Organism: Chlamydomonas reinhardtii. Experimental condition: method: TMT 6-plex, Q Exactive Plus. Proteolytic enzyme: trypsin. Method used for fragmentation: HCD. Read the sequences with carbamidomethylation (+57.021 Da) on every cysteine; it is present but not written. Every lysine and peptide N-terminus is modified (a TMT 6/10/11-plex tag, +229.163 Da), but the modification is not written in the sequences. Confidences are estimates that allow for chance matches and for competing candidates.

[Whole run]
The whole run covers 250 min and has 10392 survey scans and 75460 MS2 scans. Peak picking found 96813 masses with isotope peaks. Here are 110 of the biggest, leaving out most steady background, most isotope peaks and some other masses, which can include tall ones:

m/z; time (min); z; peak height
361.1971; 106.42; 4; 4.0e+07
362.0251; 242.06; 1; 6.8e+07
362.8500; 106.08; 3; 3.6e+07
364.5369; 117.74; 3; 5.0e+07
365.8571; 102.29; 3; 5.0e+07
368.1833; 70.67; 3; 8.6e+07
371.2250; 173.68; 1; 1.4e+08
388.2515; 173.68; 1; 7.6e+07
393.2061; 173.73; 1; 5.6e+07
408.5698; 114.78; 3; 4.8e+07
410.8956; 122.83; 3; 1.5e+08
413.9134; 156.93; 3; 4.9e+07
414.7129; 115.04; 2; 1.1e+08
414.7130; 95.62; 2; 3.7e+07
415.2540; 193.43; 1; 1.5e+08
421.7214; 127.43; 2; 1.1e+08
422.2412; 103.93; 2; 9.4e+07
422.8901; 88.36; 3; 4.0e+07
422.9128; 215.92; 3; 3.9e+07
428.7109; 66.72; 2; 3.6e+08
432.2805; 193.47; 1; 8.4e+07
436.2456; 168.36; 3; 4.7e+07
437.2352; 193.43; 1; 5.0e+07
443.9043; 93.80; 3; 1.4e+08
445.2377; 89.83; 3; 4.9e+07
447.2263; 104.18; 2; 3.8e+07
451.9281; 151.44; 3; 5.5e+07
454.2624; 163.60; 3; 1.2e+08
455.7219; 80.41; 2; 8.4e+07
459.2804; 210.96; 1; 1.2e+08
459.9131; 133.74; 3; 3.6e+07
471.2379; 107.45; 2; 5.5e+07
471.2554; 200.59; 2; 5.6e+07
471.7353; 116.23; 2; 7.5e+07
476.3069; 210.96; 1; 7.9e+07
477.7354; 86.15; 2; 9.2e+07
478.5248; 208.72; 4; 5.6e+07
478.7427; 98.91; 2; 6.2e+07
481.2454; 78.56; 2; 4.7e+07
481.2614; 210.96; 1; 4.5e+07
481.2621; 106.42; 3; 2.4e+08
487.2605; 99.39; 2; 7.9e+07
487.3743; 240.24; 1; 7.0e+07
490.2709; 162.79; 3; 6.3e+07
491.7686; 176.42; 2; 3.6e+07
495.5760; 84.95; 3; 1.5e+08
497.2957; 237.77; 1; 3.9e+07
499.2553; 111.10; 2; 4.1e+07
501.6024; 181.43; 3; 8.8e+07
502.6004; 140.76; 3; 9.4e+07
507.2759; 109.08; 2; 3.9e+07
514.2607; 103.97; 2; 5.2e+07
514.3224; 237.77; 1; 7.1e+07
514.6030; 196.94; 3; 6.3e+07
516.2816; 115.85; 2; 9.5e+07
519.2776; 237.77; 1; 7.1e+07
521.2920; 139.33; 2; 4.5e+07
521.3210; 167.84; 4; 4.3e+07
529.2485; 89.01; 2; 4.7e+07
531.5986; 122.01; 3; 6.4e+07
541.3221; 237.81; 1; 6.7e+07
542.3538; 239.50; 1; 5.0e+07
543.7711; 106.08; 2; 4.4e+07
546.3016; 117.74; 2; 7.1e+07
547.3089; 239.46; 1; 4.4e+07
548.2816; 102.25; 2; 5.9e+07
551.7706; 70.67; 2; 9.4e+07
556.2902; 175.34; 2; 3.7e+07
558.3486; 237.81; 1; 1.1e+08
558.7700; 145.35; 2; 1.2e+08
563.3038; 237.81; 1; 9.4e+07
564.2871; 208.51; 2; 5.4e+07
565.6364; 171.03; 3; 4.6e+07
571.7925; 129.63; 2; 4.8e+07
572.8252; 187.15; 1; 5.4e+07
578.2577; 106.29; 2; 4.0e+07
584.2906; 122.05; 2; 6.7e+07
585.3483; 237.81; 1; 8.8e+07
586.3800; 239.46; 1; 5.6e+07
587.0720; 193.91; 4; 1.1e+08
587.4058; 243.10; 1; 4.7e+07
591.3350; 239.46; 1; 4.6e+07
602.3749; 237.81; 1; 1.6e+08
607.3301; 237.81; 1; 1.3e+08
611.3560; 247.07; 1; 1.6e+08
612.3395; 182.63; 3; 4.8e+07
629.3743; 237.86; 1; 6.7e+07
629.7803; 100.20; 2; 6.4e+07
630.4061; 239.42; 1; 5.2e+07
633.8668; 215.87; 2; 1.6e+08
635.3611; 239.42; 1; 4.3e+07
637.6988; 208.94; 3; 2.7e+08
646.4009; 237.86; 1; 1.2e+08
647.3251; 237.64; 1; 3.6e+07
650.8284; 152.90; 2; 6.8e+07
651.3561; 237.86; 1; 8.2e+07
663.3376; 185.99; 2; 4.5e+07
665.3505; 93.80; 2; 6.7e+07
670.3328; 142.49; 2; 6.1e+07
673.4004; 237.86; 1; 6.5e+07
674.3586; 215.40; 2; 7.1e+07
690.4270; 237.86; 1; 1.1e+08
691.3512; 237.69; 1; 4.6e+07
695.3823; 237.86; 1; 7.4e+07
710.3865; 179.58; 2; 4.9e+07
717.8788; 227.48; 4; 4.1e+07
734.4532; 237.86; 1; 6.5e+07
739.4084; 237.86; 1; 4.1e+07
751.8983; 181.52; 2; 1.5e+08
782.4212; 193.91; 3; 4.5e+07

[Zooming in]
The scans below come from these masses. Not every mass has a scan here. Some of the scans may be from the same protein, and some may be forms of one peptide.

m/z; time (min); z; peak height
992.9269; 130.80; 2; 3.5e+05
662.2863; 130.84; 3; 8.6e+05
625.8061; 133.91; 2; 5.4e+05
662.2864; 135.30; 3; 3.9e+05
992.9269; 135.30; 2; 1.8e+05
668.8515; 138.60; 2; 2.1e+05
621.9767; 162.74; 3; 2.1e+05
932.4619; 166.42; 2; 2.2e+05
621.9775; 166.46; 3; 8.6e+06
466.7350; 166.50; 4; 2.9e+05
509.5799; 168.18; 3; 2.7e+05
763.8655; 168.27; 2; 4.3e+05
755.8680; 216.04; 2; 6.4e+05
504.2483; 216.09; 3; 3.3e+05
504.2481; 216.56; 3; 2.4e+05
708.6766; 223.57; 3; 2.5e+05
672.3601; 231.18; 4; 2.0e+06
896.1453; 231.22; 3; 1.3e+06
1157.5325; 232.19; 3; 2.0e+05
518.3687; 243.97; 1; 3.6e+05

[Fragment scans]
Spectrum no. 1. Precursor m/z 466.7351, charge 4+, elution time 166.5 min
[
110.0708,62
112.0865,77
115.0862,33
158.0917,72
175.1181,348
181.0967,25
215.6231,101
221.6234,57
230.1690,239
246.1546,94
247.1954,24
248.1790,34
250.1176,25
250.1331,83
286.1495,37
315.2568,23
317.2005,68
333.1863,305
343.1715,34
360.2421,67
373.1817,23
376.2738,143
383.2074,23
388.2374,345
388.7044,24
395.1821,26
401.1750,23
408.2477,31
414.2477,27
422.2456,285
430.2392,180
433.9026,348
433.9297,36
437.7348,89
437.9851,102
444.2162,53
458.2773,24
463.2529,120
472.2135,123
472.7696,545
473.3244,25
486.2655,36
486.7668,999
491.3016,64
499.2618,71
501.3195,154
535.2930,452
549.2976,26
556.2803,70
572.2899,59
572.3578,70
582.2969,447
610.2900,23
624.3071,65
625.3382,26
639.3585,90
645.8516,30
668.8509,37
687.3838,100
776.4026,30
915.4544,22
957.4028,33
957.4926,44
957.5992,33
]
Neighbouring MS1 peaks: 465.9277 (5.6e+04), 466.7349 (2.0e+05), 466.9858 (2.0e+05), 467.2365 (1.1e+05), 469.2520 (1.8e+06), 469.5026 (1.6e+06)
Explained peaks:
m/z 112.0865: immonium R-17
m/z 158.0917: y1-17
m/z 175.1181: y1
m/z 215.6231: y4^2+
m/z 230.1690: whole tag
m/z 246.1546: y2
m/z 250.1331: y5-98^2+
m/z 286.1495: internal-RE
m/z 317.2005: b1
m/z 333.1863: y3
m/z 343.1715: internal-ADR
m/z 360.2421: a2
m/z 388.2374: b2
m/z 401.1750: internal-DRE
m/z 422.2456: b6^2+
m/z 430.2392: y4
m/z 472.2135: internal-ADRE
m/z 473.3244: a3
m/z 486.7668: b7^2+
m/z 499.2618: y5-98
m/z 501.3195: b3
m/z 535.2930: b8^2+
m/z 572.3578: b4
m/z 625.3382: b10-18^2+
m/z 668.8509: b11-98^2+
m/z 687.3838: b5
ID: SALADREPPTS(ph)PSAR, probability 95%
From: Cilia- and flagella-associated protein 69 ARM repeats domain-containing protein (CHLRE_03g168200v5, A0A2K3DWV9)

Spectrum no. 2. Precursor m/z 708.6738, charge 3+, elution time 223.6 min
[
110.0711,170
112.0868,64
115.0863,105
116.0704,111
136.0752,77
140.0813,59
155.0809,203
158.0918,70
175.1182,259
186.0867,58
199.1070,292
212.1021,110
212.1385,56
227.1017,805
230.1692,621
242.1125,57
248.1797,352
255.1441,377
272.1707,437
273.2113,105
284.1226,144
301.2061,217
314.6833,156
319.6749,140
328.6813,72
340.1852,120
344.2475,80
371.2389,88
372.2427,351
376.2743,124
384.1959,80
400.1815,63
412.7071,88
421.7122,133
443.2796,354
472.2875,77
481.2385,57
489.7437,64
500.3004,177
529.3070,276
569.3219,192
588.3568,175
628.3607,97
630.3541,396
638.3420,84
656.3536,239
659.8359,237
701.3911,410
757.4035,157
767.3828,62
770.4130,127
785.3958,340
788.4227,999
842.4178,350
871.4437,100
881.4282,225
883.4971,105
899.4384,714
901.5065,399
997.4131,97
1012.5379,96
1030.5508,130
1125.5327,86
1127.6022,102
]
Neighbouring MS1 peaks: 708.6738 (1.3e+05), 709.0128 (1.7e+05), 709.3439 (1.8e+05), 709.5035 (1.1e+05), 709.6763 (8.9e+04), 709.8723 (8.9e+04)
Explained peaks:
m/z 112.0868: immonium R-17
m/z 155.0809: internal-GP
m/z 158.0918: y1-17
m/z 175.1182: y1
m/z 199.1070: internal-PE-28
m/z 212.1021: internal-GGP
m/z 227.1017: internal-PE
m/z 230.1692: whole tag
m/z 255.1441: y2-17
m/z 272.1707: y2
m/z 273.2113: a1
m/z 284.1226: internal-GPE
m/z 301.2061: b1
m/z 340.1852: internal-PEL
m/z 344.2475: a2
m/z 371.2389: y3
m/z 372.2427: b2
m/z 443.2796: b3
m/z 472.2875: y4
m/z 500.3004: b4
m/z 529.3070: y5
m/z 569.3219: b5-98
m/z 630.3541: y6
m/z 656.3536: b6-98
m/z 701.3911: y7
m/z 770.4130: y8-18
m/z 785.3958: b7-98
m/z 788.4227: y8
m/z 842.4178: b8-98
m/z 883.4971: y9-18
m/z 899.4384: b9-98
m/z 901.5065: y9
m/z 997.4131: b9
m/z 1012.5379: y10-18
m/z 1030.5508: y10
m/z 1125.5327: b11-98
m/z 1127.6022: y11
ID: AAAGS(ph)SEGGPELSATGTVPR, probability 65%; AAAGSS(ph)EGGPELSATGTVPR, probability 20%
Positional isomers that this scan does not fully resolve.
From: Uncharacterized protein (CHLRE_14g624900v5, A8IUF4)

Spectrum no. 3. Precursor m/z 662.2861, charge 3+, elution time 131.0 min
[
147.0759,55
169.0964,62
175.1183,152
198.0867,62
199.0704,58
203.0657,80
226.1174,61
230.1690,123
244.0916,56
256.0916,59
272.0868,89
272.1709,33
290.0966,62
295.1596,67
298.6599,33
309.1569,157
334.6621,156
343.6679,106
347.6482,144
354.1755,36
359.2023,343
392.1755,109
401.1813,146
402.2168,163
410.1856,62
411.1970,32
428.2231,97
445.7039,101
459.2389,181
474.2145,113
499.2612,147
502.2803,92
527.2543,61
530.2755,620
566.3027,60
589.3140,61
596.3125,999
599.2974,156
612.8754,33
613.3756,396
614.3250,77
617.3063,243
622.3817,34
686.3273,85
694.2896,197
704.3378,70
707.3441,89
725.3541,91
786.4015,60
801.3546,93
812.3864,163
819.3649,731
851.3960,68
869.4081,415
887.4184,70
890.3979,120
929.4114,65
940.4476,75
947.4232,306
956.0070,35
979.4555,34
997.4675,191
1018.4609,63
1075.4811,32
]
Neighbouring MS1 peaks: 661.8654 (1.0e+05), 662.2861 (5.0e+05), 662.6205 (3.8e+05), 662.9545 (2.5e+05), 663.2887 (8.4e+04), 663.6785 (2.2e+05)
Explained peaks:
m/z 169.0964: internal-PA
m/z 175.1183: y1
m/z 203.0657: internal-SD
m/z 230.1690: whole tag
m/z 244.0916: internal-DGA
m/z 272.0868: internal-SSD-18
m/z 290.0966: internal-SSD
m/z 298.6599: y6-98^2+
m/z 347.6482: y6^2+
m/z 359.2023: y3
m/z 402.2168: b2
m/z 428.2231: y4-98
m/z 459.2389: b3
m/z 499.2612: y5-98
m/z 502.2803: a4
m/z 530.2755: b4
m/z 589.3140: a5
m/z 596.3125: y6-98
m/z 599.2974: b5-18
m/z 617.3063: b5
m/z 686.3273: b6-18
m/z 694.2896: y6
m/z 704.3378: b6
m/z 725.3541: y7-98
m/z 801.3546: b7-18
m/z 812.3864: y8-98
m/z 819.3649: b7
m/z 869.4081: y9-98
m/z 890.3979: b8
m/z 929.4114: b9-18
m/z 940.4476: y10-98
m/z 947.4232: b9
m/z 997.4675: y11-98
m/z 1018.4609: b10
m/z 1075.4811: b11
ID: GDGASSDAGAGSEPAS(ph)PSR, probability 98%
From: Cilia- and flagella-associated protein 69 ARM repeats domain-containing protein (CHLRE_03g168200v5, A0A2K3DWV9)

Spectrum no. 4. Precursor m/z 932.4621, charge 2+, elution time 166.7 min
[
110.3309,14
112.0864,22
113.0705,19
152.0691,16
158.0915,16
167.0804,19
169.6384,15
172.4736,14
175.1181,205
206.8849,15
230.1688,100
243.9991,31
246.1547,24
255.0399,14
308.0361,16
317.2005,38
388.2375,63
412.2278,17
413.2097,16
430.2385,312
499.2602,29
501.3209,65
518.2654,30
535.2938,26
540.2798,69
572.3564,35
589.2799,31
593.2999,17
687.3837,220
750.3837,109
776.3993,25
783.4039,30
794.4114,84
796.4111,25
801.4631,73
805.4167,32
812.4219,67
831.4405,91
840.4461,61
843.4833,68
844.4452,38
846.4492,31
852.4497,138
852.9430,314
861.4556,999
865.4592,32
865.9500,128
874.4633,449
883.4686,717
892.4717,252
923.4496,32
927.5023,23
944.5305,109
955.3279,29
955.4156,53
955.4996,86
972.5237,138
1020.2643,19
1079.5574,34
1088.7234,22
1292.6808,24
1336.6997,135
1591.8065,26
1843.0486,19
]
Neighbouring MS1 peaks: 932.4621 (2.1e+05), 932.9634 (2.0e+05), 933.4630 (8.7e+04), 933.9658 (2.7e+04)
Same neutral mass as scan 1, at another charge and at about the same time. Shared peaks include that scan's b2, b3, b4, b5, b8^2+, y1, y2 and y4.
Explained peaks:
m/z 112.0864: immonium R-17
m/z 158.0915: y1-17
m/z 175.1181: y1
m/z 230.1688: whole tag
m/z 246.1547: y2
m/z 317.2005: b1
m/z 388.2375: b2
m/z 412.2278: y4-18
m/z 413.2097: y4-17
m/z 430.2385: y4
m/z 499.2602: y5-98
m/z 501.3209: b3
m/z 535.2938: b8^2+
m/z 540.2798: y10-98^2+
m/z 572.3564: b4
m/z 687.3837: b5
m/z 794.4114: y8-98
m/z 796.4111: b14-98^2+
m/z 843.4833: b6
m/z 883.4686: prec-98^2+
m/z 923.4496: prec-18^2+
m/z 944.5305: a7
m/z 955.4996: b7-17
m/z 972.5237: b7
m/z 1079.5574: y10-98
m/z 1336.6997: b11-98
m/z 1591.8065: b14-98
ID: SALADREPPTS(ph)PSAR, probability 98%
From: Cilia- and flagella-associated protein 69 ARM repeats domain-containing protein (CHLRE_03g168200v5, A0A2K3DWV9)

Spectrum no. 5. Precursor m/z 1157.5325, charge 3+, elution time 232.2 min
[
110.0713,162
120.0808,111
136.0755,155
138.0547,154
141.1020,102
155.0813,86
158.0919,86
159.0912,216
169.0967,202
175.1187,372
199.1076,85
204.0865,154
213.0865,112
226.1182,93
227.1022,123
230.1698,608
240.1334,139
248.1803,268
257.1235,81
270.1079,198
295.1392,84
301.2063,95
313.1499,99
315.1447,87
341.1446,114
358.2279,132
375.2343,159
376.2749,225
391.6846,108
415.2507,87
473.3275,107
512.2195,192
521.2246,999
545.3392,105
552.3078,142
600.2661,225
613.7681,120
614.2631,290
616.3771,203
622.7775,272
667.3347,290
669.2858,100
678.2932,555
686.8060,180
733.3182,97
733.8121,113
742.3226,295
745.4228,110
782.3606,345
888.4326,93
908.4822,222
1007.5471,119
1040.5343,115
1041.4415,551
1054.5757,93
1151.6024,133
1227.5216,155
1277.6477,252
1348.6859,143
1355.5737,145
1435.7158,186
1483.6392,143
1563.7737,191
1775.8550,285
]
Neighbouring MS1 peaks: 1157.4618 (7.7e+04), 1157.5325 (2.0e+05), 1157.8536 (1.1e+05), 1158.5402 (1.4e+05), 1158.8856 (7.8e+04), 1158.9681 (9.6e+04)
Explained peaks:
m/z 110.0713: immonium H
m/z 136.0755: immonium Y
m/z 158.0919: y1-17
m/z 159.0912: immonium W
m/z 175.1187: y1
m/z 213.0865: internal-PD
m/z 230.1698: whole tag
m/z 257.1235: internal-QQ
m/z 270.1079: internal-PDG
m/z 315.1447: internal-WQ
m/z 341.1446: internal-PDGA
m/z 358.2279: b2
m/z 375.2343: y3
m/z 391.6846: b6^2+
m/z 415.2507: b3
m/z 512.2195: b9-18^2+
m/z 521.2246: b9^2+
m/z 545.3392: y5
m/z 552.3078: b4
m/z 614.2631: b10^2+
m/z 616.3771: y6
m/z 667.3347: b5
m/z 669.2858: b11-18^2+
m/z 678.2932: b11^2+
m/z 733.3182: b12-18^2+
m/z 733.8121: b12-17^2+
m/z 742.3226: b12^2+
m/z 745.4228: y7
m/z 782.3606: b6
m/z 888.4326: y19-98^2+
m/z 908.4822: y8
m/z 1007.5471: y9
m/z 1041.4415: b9
m/z 1151.6024: y11
m/z 1227.5216: b10
m/z 1277.6477: y13-98
m/z 1348.6859: y14-98
m/z 1355.5737: b11
m/z 1435.7158: y15-98
m/z 1483.6392: b12
m/z 1563.7737: y17-98
m/z 1775.8550: y19-98
ID: GAGHDDGSDWQQLPDGASAGS(ph)GSVYEAAVSLR isolated at M+1, probability 85%; anything else, probability 15%
From: Cilia- and flagella-associated protein 69 ARM repeats domain-containing protein (CHLRE_03g168200v5, A0A2K3DWV9)

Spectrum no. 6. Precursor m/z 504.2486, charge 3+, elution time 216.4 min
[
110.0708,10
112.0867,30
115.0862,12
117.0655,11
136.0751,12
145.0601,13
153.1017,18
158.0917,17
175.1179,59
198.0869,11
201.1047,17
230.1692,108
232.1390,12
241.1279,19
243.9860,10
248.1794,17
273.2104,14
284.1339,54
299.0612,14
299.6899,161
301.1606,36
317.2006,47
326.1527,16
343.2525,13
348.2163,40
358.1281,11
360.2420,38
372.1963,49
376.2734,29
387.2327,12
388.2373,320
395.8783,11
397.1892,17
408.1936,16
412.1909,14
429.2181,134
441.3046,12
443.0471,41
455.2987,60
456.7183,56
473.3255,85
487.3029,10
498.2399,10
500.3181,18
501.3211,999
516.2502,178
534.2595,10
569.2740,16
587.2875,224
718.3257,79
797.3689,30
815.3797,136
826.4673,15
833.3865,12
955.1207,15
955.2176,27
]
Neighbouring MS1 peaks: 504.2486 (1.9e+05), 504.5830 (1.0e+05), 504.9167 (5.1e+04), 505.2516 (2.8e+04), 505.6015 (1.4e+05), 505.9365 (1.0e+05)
Explained peaks:
m/z 112.0867: immonium R-17
m/z 117.0655: internal-SG-28
m/z 145.0601: internal-SG
m/z 158.0917: y1-17
m/z 175.1179: y1
m/z 230.1692: whole tag
m/z 301.1606: y3-98
m/z 317.2006: b1
m/z 326.1527: internal-PPM
m/z 360.2420: a2
m/z 372.1963: y4-98
m/z 388.2373: b2
m/z 397.1892: internal-PPMA
m/z 408.1936: y9-98^2+
m/z 429.2181: y5-98
m/z 456.7183: y10-98^2+
m/z 473.3255: a3
m/z 498.2399: prec-18^3+
m/z 501.3211: b3
m/z 516.2502: y6-98
m/z 587.2875: y7-98
m/z 718.3257: y8-98
m/z 815.3797: y9-98
m/z 826.4673: b6
ID: SALPPMASGAGS(ph)R, probability 99%
From: Cilia- and flagella-associated protein 69 ARM repeats domain-containing protein (CHLRE_03g168200v5, A0A2K3DWV9)

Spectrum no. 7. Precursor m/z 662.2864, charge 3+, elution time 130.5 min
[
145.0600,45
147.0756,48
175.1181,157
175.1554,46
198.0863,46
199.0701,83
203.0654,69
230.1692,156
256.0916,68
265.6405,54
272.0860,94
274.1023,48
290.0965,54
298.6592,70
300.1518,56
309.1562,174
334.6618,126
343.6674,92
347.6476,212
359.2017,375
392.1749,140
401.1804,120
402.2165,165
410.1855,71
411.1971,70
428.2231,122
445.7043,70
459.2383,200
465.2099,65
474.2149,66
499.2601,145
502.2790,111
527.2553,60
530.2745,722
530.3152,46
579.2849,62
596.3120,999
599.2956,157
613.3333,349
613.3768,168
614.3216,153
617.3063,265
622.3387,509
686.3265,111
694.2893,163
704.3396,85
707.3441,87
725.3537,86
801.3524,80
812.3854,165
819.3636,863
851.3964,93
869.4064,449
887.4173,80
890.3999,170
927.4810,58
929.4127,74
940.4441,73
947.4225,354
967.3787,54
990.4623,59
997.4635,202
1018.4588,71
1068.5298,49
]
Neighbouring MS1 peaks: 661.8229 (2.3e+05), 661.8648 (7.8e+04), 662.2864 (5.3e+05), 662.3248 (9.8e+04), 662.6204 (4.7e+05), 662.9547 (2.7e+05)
The same precursor as scan 3. The peaks in common include scan 3's b7, b8, b9, b10, y1, y3, y6 and y6^2+.
Explained peaks:
m/z 145.0600: internal-GS
m/z 175.1181: y1
m/z 203.0654: internal-SD
m/z 230.1692: whole tag
m/z 256.0916: internal-SDA-18
m/z 272.0860: internal-SSD-18
m/z 274.1023: internal-SDA
m/z 290.0965: internal-SSD
m/z 298.6592: y6-98^2+
m/z 347.6476: y6^2+
m/z 359.2017: y3
m/z 402.2165: b2
m/z 428.2231: y4-98
m/z 459.2383: b3
m/z 499.2601: y5-98
m/z 502.2790: a4
m/z 530.2745: b4
m/z 596.3120: y6-98
m/z 599.2956: b5-18
m/z 617.3063: b5
m/z 686.3265: b6-18
m/z 694.2893: y6
m/z 704.3396: b6
m/z 725.3537: y7-98
m/z 801.3524: b7-18
m/z 812.3854: y8-98
m/z 819.3636: b7
m/z 869.4064: y9-98
m/z 890.3999: b8
m/z 929.4127: b9-18
m/z 940.4441: y10-98
m/z 947.4225: b9
m/z 967.3787: y9
m/z 990.4623: a10
m/z 997.4635: y11-98
m/z 1018.4588: b10
ID: GDGASSDAGAGSEPAS(ph)PSR, probability 98%
From: Cilia- and flagella-associated protein 69 ARM repeats domain-containing protein (CHLRE_03g168200v5, A0A2K3DWV9)

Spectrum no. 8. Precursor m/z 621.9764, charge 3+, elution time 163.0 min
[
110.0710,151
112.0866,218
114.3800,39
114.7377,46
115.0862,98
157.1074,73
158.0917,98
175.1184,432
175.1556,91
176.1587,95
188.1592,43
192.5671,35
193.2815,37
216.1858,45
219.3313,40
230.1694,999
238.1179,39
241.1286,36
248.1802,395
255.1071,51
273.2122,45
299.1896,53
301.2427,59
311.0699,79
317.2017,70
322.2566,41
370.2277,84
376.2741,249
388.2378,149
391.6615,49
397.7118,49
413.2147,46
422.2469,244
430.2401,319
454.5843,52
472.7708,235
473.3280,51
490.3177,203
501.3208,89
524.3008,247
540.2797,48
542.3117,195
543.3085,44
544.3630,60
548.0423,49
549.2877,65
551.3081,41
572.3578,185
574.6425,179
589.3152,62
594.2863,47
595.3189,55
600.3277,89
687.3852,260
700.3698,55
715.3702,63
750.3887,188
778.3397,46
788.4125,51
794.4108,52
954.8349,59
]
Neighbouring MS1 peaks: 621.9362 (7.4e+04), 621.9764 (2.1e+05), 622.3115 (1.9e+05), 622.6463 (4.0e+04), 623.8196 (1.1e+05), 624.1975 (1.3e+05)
Same neutral mass as scan 4, in a different charge state, but 4 min earlier. The peaks in common include scan 4's b1, b2, b3, b4, b5, y1 and y4.
Explained peaks:
m/z 112.0866: immonium R-17
m/z 157.1074: y1-18
m/z 158.0917: y1-17
m/z 175.1184: y1
m/z 230.1694: whole tag
m/z 317.2017: b1
m/z 370.2277: b2-18
m/z 388.2378: b2
m/z 397.7118: y8-98^2+
m/z 413.2147: y4-17
m/z 422.2469: b6^2+
m/z 430.2401: y4
m/z 473.3280: a3
m/z 501.3208: b3
m/z 540.2797: y10-98^2+
m/z 544.3630: a4
m/z 572.3578: b4
m/z 589.3152: prec-98^3+
m/z 687.3852: b5
m/z 794.4108: y8-98
ID: SALADREPPTS(ph)PSAR, probability 85%; SALADREPPT(ph)SPSAR, probability 15%
Positional isomers that this scan does not fully resolve.
From: Cilia- and flagella-associated protein 69 ARM repeats domain-containing protein (CHLRE_03g168200v5, A0A2K3DWV9)

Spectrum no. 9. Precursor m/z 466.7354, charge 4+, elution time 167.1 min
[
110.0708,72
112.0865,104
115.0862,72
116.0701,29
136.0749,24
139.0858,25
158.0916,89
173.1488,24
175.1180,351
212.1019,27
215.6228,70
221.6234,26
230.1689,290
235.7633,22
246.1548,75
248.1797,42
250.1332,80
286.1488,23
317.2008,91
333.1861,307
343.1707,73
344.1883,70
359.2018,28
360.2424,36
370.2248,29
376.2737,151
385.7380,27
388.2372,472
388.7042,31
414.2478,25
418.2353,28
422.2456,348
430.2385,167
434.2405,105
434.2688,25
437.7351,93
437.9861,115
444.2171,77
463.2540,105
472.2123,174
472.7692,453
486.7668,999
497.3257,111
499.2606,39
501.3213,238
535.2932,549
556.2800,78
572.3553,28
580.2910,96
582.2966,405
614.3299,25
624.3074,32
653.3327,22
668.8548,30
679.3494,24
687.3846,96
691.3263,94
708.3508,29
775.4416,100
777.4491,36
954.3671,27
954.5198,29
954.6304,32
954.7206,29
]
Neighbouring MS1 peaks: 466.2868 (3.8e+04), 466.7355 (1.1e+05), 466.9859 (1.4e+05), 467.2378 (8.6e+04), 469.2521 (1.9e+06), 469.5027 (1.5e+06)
Same precursor as scan 1. Recurring here: scan 1's b6^2+, b7^2+, b8^2+, y1, y2, y3, y4 and y4^2+.
Explained peaks:
m/z 112.0865: immonium R-17
m/z 158.0916: y1-17
m/z 175.1180: y1
m/z 215.6228: y4^2+
m/z 230.1689: whole tag
m/z 246.1548: y2
m/z 250.1332: y5-98^2+
m/z 286.1488: internal-RE
m/z 317.2008: b1
m/z 333.1861: y3
m/z 343.1707: internal-ADR
m/z 360.2424: a2
m/z 370.2248: b2-18
m/z 388.2372: b2
m/z 422.2456: b6^2+
m/z 430.2385: y4
m/z 472.2123: internal-ADRE
m/z 486.7668: b7^2+
m/z 499.2606: y5-98
m/z 501.3213: b3
m/z 535.2932: b8^2+
m/z 572.3553: b4
m/z 668.8548: b11-98^2+
m/z 687.3846: b5
m/z 954.5198: b7-18
ID: SALADREPPTS(ph)PSAR, probability 98%
From: Cilia- and flagella-associated protein 69 ARM repeats domain-containing protein (CHLRE_03g168200v5, A0A2K3DWV9)

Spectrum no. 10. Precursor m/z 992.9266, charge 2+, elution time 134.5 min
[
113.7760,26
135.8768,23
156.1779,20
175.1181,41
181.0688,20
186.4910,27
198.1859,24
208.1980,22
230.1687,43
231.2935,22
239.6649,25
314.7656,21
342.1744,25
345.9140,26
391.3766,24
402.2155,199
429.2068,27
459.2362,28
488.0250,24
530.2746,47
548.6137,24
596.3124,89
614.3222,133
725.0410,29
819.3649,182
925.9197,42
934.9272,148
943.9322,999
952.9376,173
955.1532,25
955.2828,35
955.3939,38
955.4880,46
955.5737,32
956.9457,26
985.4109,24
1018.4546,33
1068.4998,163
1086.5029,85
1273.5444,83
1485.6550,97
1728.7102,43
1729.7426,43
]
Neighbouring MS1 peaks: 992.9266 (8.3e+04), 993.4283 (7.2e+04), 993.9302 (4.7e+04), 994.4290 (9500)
The same neutral mass as scan 7, at another charge, but 4 min later. A modification may sit on another residue here, which would move the fragments between the two sites. The peaks in common include scan 7's b2, b3, b4, b7, b10 and y1.
Explained peaks:
m/z 175.1181: y1
m/z 230.1687: whole tag
m/z 342.1744: y3-17
m/z 402.2155: b2
m/z 429.2068: y4-17
m/z 459.2362: b3
m/z 530.2746: b4
m/z 596.3124: y6-18
m/z 614.3222: y6
m/z 819.3649: b7
m/z 943.9322: prec-98^2+
m/z 1018.4546: b10
m/z 1068.4998: y12-98
m/z 1273.5444: b13-98
m/z 1485.6550: y17-98
ID: GDGASSDAGAGS(ph)EPASPSR, probability 90%
From: Cilia- and flagella-associated protein 69 ARM repeats domain-containing protein (CHLRE_03g168200v5, A0A2K3DWV9)

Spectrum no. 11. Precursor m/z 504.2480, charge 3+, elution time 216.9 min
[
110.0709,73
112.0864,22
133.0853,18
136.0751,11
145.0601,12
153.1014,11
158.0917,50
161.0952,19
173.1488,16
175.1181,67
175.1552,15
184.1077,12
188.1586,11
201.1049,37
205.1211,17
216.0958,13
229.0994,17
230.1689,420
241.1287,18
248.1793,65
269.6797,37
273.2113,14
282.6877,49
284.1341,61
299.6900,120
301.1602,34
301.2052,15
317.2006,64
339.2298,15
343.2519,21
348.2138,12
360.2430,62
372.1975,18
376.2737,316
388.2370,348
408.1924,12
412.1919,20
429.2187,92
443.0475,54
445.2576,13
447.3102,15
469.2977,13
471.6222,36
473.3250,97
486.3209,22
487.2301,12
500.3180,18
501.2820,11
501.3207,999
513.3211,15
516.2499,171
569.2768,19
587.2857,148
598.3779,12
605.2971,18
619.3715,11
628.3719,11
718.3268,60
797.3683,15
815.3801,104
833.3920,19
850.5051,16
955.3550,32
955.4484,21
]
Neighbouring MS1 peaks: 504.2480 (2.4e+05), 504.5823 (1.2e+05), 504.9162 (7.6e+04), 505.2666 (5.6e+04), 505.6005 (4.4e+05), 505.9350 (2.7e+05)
The same precursor as scan 6. Recurring here: that scan's b1, b2, b3 and y1.
Explained peaks:
m/z 112.0864: immonium R-17
m/z 145.0601: internal-SG
m/z 158.0917: y1-17
m/z 175.1181: y1
m/z 201.1049: internal-PM-28
m/z 216.0958: internal-ASG
m/z 229.0994: internal-PM
m/z 230.1689: whole tag
m/z 301.1602: y3-98
m/z 317.2006: b1
m/z 360.2430: a2
m/z 372.1975: y4-98
m/z 388.2370: b2
m/z 408.1924: y9-98^2+
m/z 429.2187: y5-98
m/z 473.3250: a3
m/z 501.3207: b3
m/z 516.2499: y6-98
m/z 587.2857: y7-98
m/z 598.3779: b4
m/z 718.3268: y8-98
m/z 815.3801: y9-98
ID: SALPPMASGAGS(ph)R, probability 98%
From: Cilia- and flagella-associated protein 69 ARM repeats domain-containing protein (CHLRE_03g168200v5, A0A2K3DWV9)

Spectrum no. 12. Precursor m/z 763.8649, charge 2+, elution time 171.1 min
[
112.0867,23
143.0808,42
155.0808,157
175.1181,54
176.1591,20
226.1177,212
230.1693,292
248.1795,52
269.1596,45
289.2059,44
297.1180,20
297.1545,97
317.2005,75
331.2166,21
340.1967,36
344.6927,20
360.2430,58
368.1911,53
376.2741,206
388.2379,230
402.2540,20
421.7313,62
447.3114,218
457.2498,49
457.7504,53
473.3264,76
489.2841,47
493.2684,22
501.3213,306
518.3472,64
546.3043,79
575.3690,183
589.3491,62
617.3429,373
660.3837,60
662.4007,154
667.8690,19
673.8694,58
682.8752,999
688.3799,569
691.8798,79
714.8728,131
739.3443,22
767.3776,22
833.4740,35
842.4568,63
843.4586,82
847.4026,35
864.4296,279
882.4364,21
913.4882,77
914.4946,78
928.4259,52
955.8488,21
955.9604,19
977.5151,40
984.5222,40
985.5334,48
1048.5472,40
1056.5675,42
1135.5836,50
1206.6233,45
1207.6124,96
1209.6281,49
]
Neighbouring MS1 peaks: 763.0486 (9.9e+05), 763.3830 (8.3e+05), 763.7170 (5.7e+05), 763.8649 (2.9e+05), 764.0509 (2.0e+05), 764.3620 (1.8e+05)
Against scan 6, the neutral mass is about 15.99 Da heavier. Recurring here: scan 6's b1, b2, b3 and y1. Shifted by that mass: scan 6's b6 to 842.4568.
Explained peaks:
m/z 112.0867: immonium R-17
m/z 175.1181: y1
m/z 230.1693: whole tag
m/z 289.2059: a1
m/z 317.2005: b1
m/z 360.2430: a2
m/z 388.2379: b2
m/z 473.3264: a3
m/z 501.3213: b3
m/z 714.8728: prec-98^2+
m/z 842.4568: b6
m/z 913.4882: b7
m/z 914.4946: b7 iso1
m/z 928.4259: y10-98
ID: SALPPM(ox)ASGAGS(ph)R, probability 55%; SALPPM(ox)AS(ph)GAGSR, probability 45%
Positional isomers that this scan does not fully resolve.
From: Cilia- and flagella-associated protein 69 ARM repeats domain-containing protein (CHLRE_03g168200v5, A0A2K3DWV9)

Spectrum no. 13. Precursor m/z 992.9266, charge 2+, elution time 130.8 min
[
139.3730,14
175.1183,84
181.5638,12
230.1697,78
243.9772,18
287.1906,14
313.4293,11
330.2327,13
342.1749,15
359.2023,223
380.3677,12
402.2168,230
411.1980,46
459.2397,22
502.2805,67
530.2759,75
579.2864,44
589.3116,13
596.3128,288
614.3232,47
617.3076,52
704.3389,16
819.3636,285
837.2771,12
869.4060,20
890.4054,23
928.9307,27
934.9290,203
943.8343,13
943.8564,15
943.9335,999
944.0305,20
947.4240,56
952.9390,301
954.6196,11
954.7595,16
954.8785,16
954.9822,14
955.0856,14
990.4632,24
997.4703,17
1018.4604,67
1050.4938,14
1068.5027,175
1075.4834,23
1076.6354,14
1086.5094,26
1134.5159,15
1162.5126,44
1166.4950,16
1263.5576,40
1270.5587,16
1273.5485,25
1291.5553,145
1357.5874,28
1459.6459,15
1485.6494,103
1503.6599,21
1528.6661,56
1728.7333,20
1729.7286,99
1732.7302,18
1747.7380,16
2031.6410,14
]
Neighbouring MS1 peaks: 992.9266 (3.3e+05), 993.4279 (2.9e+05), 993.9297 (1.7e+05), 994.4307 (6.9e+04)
The same precursor as scan 10, but 4 min earlier. A modification may sit on another residue here, which would move the fragments between the two sites. Recurring here: scan 10's b2, b3, b4, b7, b10 and y1.
Explained peaks:
m/z 175.1183: y1
m/z 230.1697: whole tag
m/z 287.1906: b1
m/z 342.1749: y3-17
m/z 359.2023: y3
m/z 402.2168: b2
m/z 459.2397: b3
m/z 502.2805: a4
m/z 530.2759: b4
m/z 589.3116: a5
m/z 596.3128: y6-98
m/z 617.3076: b5
m/z 704.3389: b6
m/z 819.3636: b7
m/z 869.4060: y9-98
m/z 890.4054: b8
m/z 943.9335: prec-98^2+
m/z 947.4240: b9
m/z 990.4632: a10
m/z 997.4703: y11-98
m/z 1018.4604: b10
m/z 1068.5027: y12-98
m/z 1075.4834: b11
m/z 1134.5159: a12
m/z 1162.5126: b12
m/z 1263.5576: a13
m/z 1270.5587: y14-98
m/z 1273.5485: b13-18
m/z 1291.5553: b13
m/z 1357.5874: y15-98
m/z 1459.6459: b15
m/z 1485.6494: y17-98
m/z 1528.6661: b16-98
ID: GDGASSDAGAGSEPAS(ph)PSR, probability 99%
From: Cilia- and flagella-associated protein 69 ARM repeats domain-containing protein (CHLRE_03g168200v5, A0A2K3DWV9)

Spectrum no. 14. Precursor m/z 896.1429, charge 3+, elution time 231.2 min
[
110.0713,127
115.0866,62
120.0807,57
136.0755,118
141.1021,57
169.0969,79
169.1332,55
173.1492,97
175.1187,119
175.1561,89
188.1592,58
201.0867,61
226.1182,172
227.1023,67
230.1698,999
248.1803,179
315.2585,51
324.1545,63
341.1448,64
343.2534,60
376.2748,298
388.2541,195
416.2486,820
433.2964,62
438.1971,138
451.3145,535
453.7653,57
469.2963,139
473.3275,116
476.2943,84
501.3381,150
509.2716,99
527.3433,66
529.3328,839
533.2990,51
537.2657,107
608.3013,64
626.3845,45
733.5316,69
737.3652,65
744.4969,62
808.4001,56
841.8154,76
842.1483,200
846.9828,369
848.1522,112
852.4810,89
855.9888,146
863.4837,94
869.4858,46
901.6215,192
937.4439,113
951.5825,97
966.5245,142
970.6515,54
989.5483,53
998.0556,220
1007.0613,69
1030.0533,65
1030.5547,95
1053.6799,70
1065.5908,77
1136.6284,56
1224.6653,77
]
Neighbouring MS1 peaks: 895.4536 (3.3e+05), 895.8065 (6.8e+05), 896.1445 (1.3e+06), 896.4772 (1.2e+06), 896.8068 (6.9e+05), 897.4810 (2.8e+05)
Explained peaks:
m/z 136.0755: immonium Y
m/z 141.1021: internal-PA-28
m/z 169.0969: internal-PA
m/z 227.1023: internal-PE
m/z 230.1698: whole tag
m/z 324.1545: internal-PPE
m/z 341.1448: internal-PEN
m/z 376.2748: y1
m/z 388.2541: a1
m/z 416.2486: b1
m/z 438.1971: internal-PPEN
m/z 451.3145: y4^2+
m/z 501.3381: a2
m/z 529.3328: b2
m/z 537.2657: internal-PPENV
m/z 608.3013: internal-PPENVA
m/z 626.3845: b3
m/z 733.5316: y2
m/z 852.4810: b5
m/z 901.6215: y4
m/z 966.5245: b6
m/z 970.6515: y5-98
m/z 1030.0533: y15-98^2+
m/z 1030.5547: y15-98^2+ iso1
m/z 1065.5908: b7
m/z 1136.6284: b8
ID: WLPPENVAYGNM(ox)S(ph)PAKK isolated at M+1, probability 95%
From: Cilia- and flagella-associated protein 69 ARM repeats domain-containing protein (CHLRE_03g168200v5, A0A2K3DWV9)

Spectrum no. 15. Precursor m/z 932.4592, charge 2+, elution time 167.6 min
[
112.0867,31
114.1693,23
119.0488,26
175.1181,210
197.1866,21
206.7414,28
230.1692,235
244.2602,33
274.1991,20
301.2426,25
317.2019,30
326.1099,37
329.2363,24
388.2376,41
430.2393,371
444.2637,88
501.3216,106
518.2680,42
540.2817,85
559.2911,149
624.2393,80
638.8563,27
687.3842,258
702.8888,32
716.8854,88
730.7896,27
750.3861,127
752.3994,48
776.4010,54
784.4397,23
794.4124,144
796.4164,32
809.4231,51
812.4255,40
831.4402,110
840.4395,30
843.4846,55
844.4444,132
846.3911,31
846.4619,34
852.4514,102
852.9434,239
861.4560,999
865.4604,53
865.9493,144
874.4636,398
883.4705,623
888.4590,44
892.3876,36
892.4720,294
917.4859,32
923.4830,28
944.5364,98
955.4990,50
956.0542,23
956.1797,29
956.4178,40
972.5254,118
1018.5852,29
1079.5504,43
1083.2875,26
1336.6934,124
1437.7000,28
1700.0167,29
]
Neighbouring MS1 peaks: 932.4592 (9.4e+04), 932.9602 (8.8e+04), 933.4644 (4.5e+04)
Same neutral mass as scan 8, in a different charge state, but 5 min later. The peaks in common include that scan's b1, b2, b3, b5, y1 and y4.
Explained peaks:
m/z 112.0867: immonium R-17
m/z 175.1181: y1
m/z 230.1692: whole tag
m/z 317.2019: b1
m/z 388.2376: b2
m/z 430.2393: y4
m/z 501.3216: b3
m/z 540.2817: y10-98^2+
m/z 687.3842: b5
m/z 794.4124: y8-98
m/z 796.4164: b14-98^2+
m/z 843.4846: b6
m/z 883.4705: prec-98^2+
m/z 892.3876: y8
m/z 944.5364: a7
m/z 955.4990: b7-17
m/z 972.5254: b7
m/z 1079.5504: y10-98
m/z 1336.6934: b11-98
ID: SALADREPPTS(ph)PSAR, probability 95%
From: Cilia- and flagella-associated protein 69 ARM repeats domain-containing protein (CHLRE_03g168200v5, A0A2K3DWV9)

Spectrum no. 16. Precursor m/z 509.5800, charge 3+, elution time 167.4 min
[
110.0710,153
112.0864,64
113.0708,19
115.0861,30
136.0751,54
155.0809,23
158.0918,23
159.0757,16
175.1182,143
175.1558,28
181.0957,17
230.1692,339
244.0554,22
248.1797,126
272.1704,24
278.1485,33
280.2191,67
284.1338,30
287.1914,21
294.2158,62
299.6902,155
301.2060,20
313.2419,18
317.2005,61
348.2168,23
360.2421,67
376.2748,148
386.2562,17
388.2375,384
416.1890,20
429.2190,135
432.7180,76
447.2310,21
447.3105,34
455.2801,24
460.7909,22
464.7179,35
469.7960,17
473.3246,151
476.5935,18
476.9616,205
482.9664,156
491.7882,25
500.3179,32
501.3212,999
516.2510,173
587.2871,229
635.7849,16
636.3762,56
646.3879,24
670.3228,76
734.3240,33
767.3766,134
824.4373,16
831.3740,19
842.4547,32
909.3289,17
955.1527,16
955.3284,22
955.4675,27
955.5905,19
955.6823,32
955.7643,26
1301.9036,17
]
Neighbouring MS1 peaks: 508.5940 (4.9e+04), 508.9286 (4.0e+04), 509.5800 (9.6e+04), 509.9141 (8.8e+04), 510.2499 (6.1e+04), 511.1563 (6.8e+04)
Against scan 6, this peptide measures about 15.99 Da heavier. Recurring here: scan 6's b1, b2, b3 and y1. Shifted by that mass: scan 6's b6 to 842.4547.
Explained peaks:
m/z 112.0864: immonium R-17
m/z 158.0918: y1-17
m/z 159.0757: internal-AS
m/z 175.1182: y1
m/z 230.1692: whole tag
m/z 317.2005: b1
m/z 360.2421: a2
m/z 388.2375: b2
m/z 416.1890: y9-98^2+
m/z 429.2190: y5-98
m/z 464.7179: y10-98^2+
m/z 473.3246: a3
m/z 501.3212: b3
m/z 516.2510: y6-98
m/z 587.2871: y7-98
m/z 734.3240: y8-98
m/z 831.3740: y9-98
m/z 842.4547: b6
ID: SALPPM(ox)ASGAGS(ph)R, probability 65%; SALPPM(ox)AS(ph)GAGSR, probability 35%
Positional isomers that this scan does not fully resolve.
From: Cilia- and flagella-associated protein 69 ARM repeats domain-containing protein (CHLRE_03g168200v5, A0A2K3DWV9)

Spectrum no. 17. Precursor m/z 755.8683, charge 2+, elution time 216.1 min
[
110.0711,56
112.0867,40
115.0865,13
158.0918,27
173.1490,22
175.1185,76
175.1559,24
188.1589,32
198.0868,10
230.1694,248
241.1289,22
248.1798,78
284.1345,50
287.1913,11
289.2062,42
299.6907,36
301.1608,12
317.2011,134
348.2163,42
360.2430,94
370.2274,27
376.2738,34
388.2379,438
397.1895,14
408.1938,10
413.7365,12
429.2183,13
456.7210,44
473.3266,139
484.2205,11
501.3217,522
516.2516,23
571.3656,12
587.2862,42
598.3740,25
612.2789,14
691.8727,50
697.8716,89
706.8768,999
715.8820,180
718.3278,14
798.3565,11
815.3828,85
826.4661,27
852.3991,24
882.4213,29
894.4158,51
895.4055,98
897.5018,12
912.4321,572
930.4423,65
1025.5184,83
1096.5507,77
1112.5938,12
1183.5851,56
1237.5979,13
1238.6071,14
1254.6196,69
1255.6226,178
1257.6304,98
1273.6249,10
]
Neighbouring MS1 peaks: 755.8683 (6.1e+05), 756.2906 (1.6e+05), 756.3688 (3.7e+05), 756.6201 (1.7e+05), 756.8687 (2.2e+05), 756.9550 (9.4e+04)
Same neutral mass as scan 11, in a different charge state. Recurring here: scan 11's b1, b2, b3, b4 and y1.
Explained peaks:
m/z 112.0867: immonium R-17
m/z 158.0918: y1-17
m/z 175.1185: y1
m/z 230.1694: whole tag
m/z 289.2062: a1
m/z 301.1608: y3-98
m/z 317.2011: b1
m/z 360.2430: a2
m/z 370.2274: b2-18
m/z 388.2379: b2
m/z 397.1895: internal-PPMA
m/z 408.1938: y9-98^2+
m/z 429.2183: y5-98
m/z 456.7210: y10-98^2+
m/z 473.3266: a3
m/z 484.2205: internal-PPMAS
m/z 501.3217: b3
m/z 516.2516: y6-98
m/z 587.2862: y7-98
m/z 598.3740: b4
m/z 706.8768: prec-98^2+
m/z 718.3278: y8-98
m/z 815.3828: y9-98
m/z 826.4661: b6
m/z 897.5018: b7
m/z 912.4321: y10-98
m/z 1025.5184: y11-98
m/z 1096.5507: y12-98
m/z 1112.5938: b10
ID: SALPPMASGAGS(ph)R, probability 98%
From: Cilia- and flagella-associated protein 69 ARM repeats domain-containing protein (CHLRE_03g168200v5, A0A2K3DWV9)

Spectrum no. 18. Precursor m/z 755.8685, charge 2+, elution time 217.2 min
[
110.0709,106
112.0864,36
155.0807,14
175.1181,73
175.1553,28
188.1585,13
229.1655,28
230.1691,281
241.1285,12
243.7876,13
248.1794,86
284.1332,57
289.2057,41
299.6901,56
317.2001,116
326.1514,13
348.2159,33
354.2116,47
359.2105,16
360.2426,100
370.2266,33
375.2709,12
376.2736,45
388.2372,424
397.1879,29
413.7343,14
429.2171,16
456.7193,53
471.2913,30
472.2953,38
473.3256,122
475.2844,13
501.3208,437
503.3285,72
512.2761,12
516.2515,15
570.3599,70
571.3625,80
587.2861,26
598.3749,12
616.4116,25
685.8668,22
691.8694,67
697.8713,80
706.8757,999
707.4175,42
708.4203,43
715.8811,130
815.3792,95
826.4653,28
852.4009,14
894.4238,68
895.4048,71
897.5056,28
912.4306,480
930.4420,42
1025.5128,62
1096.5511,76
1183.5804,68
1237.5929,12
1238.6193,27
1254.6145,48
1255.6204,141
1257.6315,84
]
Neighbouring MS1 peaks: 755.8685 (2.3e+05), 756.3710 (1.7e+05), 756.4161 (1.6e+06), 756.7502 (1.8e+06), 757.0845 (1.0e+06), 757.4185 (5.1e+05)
Same neutral mass as scan 11, in a different charge state and at about the same time. A modification may sit on another residue here, which would move the fragments between the two sites. Shared peaks include that scan's b1, b2, b3, b4 and y1.
Explained peaks:
m/z 112.0864: immonium R-17
m/z 175.1181: y1
m/z 230.1691: whole tag
m/z 289.2057: a1
m/z 317.2001: b1
m/z 326.1514: internal-PPM
m/z 360.2426: a2
m/z 370.2266: b2-18
m/z 388.2372: b2
m/z 397.1879: internal-PPMA
m/z 429.2171: y5-18
m/z 456.7193: y10-98^2+
m/z 473.3256: a3
m/z 501.3208: b3
m/z 516.2515: y6-98
m/z 587.2861: y7-98
m/z 598.3749: b4
m/z 706.8757: prec-98^2+
m/z 815.3792: y9-98
m/z 826.4653: b6
m/z 897.5056: b7
m/z 912.4306: y10-98
m/z 1025.5128: y11-98
m/z 1096.5511: y12-98
ID: SALPPMAS(ph)GAGSR, probability 50%; SALPPMASGAGS(ph)R, probability 50%
Positional isomers that this scan does not fully resolve.
From: Cilia- and flagella-associated protein 69 ARM repeats domain-containing protein (CHLRE_03g168200v5, A0A2K3DWV9)

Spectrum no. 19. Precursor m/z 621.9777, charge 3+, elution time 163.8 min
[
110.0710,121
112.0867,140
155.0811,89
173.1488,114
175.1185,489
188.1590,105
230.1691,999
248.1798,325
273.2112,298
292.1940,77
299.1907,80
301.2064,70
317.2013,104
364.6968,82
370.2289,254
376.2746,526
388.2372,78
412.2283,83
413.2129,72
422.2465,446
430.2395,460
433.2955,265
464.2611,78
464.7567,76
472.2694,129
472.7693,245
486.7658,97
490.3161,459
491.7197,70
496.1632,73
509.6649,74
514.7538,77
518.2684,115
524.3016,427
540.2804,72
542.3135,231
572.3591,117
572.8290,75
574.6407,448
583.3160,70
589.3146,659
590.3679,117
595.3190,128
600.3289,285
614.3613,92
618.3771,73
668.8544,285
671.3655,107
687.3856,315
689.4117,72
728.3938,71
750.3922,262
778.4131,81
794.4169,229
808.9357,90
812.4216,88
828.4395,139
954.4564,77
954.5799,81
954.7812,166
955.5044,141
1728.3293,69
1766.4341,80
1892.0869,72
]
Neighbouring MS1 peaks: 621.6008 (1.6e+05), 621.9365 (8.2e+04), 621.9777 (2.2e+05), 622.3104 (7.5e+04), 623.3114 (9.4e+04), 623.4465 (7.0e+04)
The same neutral mass as scan 1, at another charge, but 3 min earlier. The peaks in common include scan 1's b1, b2, b4, b5, b6^2+, b7^2+, y1 and y4.
Explained peaks:
m/z 112.0867: immonium R-17
m/z 175.1185: y1
m/z 230.1691: whole tag
m/z 317.2013: b1
m/z 370.2289: b2-18
m/z 388.2372: b2
m/z 412.2283: y4-18
m/z 413.2129: y4-17
m/z 422.2465: b6^2+
m/z 430.2395: y4
m/z 486.7658: b7^2+
m/z 540.2804: y10-98^2+
m/z 572.3591: b4
m/z 589.3146: prec-98^3+
m/z 668.8544: b11-98^2+
m/z 687.3856: b5
m/z 794.4169: y8-98
m/z 955.5044: b7-17
ID: SALADREPPTS(ph)PSAR, probability 95%; SALADREPPT(ph)SPSAR, probability 5%
Positional isomers that this scan does not fully resolve.
From: Cilia- and flagella-associated protein 69 ARM repeats domain-containing protein (CHLRE_03g168200v5, A0A2K3DWV9)

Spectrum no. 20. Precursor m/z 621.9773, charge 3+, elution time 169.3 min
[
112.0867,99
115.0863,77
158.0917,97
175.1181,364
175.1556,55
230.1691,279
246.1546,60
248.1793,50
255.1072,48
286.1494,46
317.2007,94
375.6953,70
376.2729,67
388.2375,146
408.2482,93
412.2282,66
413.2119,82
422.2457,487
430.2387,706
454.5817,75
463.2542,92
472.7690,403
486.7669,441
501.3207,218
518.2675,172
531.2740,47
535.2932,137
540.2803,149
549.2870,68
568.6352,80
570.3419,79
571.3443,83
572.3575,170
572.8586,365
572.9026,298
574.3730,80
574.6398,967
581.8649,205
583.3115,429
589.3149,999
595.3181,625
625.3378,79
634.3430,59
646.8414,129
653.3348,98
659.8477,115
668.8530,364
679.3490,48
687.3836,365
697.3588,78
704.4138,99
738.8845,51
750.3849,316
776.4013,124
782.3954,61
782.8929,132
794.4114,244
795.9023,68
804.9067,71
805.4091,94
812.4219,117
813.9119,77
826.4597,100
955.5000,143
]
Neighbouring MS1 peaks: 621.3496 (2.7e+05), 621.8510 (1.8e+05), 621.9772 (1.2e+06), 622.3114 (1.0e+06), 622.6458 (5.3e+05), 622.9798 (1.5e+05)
The same neutral mass as scan 4, at another charge, but 3 min later. Shared peaks include scan 4's b2, b3, b4, b5, b8^2+, y1, y2 and y4.
Explained peaks:
m/z 112.0867: immonium R-17
m/z 158.0917: y1-17
m/z 175.1181: y1
m/z 230.1691: whole tag
m/z 246.1546: y2
m/z 286.1494: internal-RE
m/z 317.2007: b1
m/z 388.2375: b2
m/z 412.2282: y4-18
m/z 413.2119: y4-17
m/z 422.2457: b6^2+
m/z 430.2387: y4
m/z 486.7669: b7^2+
m/z 501.3207: b3
m/z 535.2932: b8^2+
m/z 540.2803: y10-98^2+
m/z 572.3575: b4
m/z 589.3149: prec-98^3+
m/z 625.3378: b10-18^2+
m/z 634.3430: b10^2+
m/z 668.8530: b11-98^2+
m/z 687.3836: b5
m/z 697.3588: y7-98
m/z 794.4114: y8-98
m/z 826.4597: b6-17
m/z 955.5000: b7-17
ID: SALADREPPTS(ph)PSAR, probability 95%
From: Cilia- and flagella-associated protein 69 ARM repeats domain-containing protein (CHLRE_03g168200v5, A0A2K3DWV9)

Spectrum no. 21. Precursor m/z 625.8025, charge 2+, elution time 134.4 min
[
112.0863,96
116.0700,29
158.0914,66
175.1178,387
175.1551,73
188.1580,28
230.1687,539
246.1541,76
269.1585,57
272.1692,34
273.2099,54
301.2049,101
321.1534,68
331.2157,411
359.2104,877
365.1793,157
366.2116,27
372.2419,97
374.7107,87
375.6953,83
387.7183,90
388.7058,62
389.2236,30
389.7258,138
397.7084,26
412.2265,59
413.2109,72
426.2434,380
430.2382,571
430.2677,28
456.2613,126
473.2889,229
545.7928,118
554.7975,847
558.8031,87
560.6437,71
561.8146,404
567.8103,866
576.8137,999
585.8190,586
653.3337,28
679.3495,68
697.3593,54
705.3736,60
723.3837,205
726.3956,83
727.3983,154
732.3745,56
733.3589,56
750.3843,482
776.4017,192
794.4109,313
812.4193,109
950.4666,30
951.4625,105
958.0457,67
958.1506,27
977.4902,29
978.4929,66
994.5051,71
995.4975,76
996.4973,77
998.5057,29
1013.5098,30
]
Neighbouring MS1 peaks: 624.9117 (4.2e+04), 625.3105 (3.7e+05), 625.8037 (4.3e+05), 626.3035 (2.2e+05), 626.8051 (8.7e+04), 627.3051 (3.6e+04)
Against scan 15, this peptide measures about 613.31 Da lighter. Recurring here: that scan's y1 and y4. Moved by the same mass: that scan's b7 to 359.2104 (b1 here).
Explained peaks:
m/z 112.0863: immonium R-17
m/z 158.0914: y1-17
m/z 175.1178: y1
m/z 230.1687: whole tag
m/z 246.1541: y2
m/z 331.2157: a1
m/z 359.2104: b1
m/z 397.7084: y8-98^2+
m/z 412.2265: y4-18
m/z 413.2109: y4-17
m/z 430.2382: y4
m/z 456.2613: b2
m/z 576.8137: prec-98^2+
m/z 697.3593: y7-98
m/z 723.3837: b5-98
m/z 794.4109: y8-98
ID: EPPTS(ph)PSAR, probability 80%; EPPT(ph)SPSAR, probability 5%; anything else, probability 15%
Positional isomers that this scan does not fully resolve.
From: Cilia- and flagella-associated protein 69 ARM repeats domain-containing protein (CHLRE_03g168200v5, A0A2K3DWV9)

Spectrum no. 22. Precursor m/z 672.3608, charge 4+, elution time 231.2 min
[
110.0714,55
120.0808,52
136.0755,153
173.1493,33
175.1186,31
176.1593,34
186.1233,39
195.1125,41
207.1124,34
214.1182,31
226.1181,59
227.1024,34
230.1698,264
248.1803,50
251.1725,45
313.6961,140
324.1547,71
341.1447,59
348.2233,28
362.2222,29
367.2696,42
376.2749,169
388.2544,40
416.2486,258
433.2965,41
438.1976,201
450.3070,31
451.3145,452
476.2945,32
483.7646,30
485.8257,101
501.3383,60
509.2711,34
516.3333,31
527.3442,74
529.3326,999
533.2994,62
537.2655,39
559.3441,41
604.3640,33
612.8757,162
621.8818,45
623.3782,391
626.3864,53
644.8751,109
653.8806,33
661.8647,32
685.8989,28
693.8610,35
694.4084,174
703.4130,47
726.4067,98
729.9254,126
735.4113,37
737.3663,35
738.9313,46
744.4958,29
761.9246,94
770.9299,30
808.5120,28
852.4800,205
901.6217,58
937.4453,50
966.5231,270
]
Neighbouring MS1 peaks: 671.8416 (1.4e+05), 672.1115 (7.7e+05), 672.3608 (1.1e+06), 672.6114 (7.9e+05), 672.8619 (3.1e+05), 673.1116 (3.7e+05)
Explained peaks:
m/z 136.0755: immonium Y
m/z 186.1233: internal-NV-28
m/z 195.1125: internal-PP
m/z 214.1182: internal-NV
m/z 227.1024: internal-PE
m/z 230.1698: whole tag
m/z 324.1547: internal-PPE
m/z 341.1447: internal-PEN
m/z 367.2696: y2^2+
m/z 376.2749: y1
m/z 388.2544: a1
m/z 416.2486: b1
m/z 438.1976: internal-PPEN
m/z 451.3145: y4^2+
m/z 485.8257: y5-98^2+
m/z 501.3383: a2
m/z 529.3326: b2
m/z 537.2655: internal-PPENV
m/z 559.3441: y6-98^2+
m/z 626.3864: b3
m/z 644.8751: y8-98^2+
m/z 661.8647: y8-64^2+
m/z 693.8610: y8^2+
m/z 726.4067: y9-98^2+
m/z 761.9246: y10-98^2+
m/z 852.4800: b5
m/z 901.6217: y4
m/z 966.5231: b6
ID: WLPPENVAYGNM(ox)S(ph)PAKK isolated at M+1, probability 99%
From: Cilia- and flagella-associated protein 69 ARM repeats domain-containing protein (CHLRE_03g168200v5, A0A2K3DWV9)

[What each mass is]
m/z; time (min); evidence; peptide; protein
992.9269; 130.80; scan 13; GDGASSDAGAGSEPAS(ph)PSR; Cilia- and flagella-associated protein 69 ARM repeats domain-containing protein (A0A2K3DWV9)
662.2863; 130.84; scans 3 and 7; GDGASSDAGAGSEPAS(ph)PSR; Cilia- and flagella-associated protein 69 ARM repeats domain-containing protein (A0A2K3DWV9)
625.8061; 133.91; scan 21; EPPTS(ph)PSAR (site uncertain); Cilia- and flagella-associated protein 69 ARM repeats domain-containing protein (A0A2K3DWV9)
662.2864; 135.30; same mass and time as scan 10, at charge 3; GDGASSDAGAGS(ph)EPASPSR; Cilia- and flagella-associated protein 69 ARM repeats domain-containing protein (A0A2K3DWV9)
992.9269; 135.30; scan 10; GDGASSDAGAGS(ph)EPASPSR; Cilia- and flagella-associated protein 69 ARM repeats domain-containing protein (A0A2K3DWV9)
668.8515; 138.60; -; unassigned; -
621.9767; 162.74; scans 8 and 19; SALADREPPTS(ph)PSAR (site uncertain); Cilia- and flagella-associated protein 69 ARM repeats domain-containing protein (A0A2K3DWV9)
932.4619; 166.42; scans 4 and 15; SALADREPPTS(ph)PSAR; Cilia- and flagella-associated protein 69 ARM repeats domain-containing protein (A0A2K3DWV9)
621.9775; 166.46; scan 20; SALADREPPTS(ph)PSAR; Cilia- and flagella-associated protein 69 ARM repeats domain-containing protein (A0A2K3DWV9)
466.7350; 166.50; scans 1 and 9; SALADREPPTS(ph)PSAR; Cilia- and flagella-associated protein 69 ARM repeats domain-containing protein (A0A2K3DWV9)
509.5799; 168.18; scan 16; SALPPM(ox)ASGAGS(ph)R (site uncertain); Cilia- and flagella-associated protein 69 ARM repeats domain-containing protein (A0A2K3DWV9)
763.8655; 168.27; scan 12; SALPPM(ox)ASGAGS(ph)R (site uncertain); Cilia- and flagella-associated protein 69 ARM repeats domain-containing protein (A0A2K3DWV9)
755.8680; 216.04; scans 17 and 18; SALPPMASGAGS(ph)R; Cilia- and flagella-associated protein 69 ARM repeats domain-containing protein (A0A2K3DWV9)
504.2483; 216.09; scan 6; SALPPMASGAGS(ph)R; Cilia- and flagella-associated protein 69 ARM repeats domain-containing protein (A0A2K3DWV9)
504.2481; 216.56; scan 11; SALPPMASGAGS(ph)R; Cilia- and flagella-associated protein 69 ARM repeats domain-containing protein (A0A2K3DWV9)
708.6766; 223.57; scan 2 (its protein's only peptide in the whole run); AAAGS(ph)SEGGPELSATGTVPR (site uncertain); Uncharacterized protein (A8IUF4) (rests on one peptide)
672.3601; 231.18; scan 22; WLPPENVAYGNM(ox)S(ph)PAKK isolated at M+1; Cilia- and flagella-associated protein 69 ARM repeats domain-containing protein (A0A2K3DWV9)
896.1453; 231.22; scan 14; WLPPENVAYGNM(ox)S(ph)PAKK isolated at M+1; Cilia- and flagella-associated protein 69 ARM repeats domain-containing protein (A0A2K3DWV9)
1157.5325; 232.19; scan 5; GAGHDDGSDWQQLPDGASAGS(ph)GSVYEAAVSLR isolated at M+1; Cilia- and flagella-associated protein 69 ARM repeats domain-containing protein (A0A2K3DWV9)
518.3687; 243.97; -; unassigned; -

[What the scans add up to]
- Scans 1, 3, 4, 5, 6, 7, 8, 9, 10, 11, 12, 13, 14, 15, 16, 17, 18, 19, 20, 21 and 22: 6 peptides of Cilia- and flagella-associated protein 69 ARM repeats domain-containing protein (CHLRE_03g168200v5, A0A2K3DWV9). These scans cover residues 187-201, 342-354, 395-445 and 915-931 of its 1102 residues.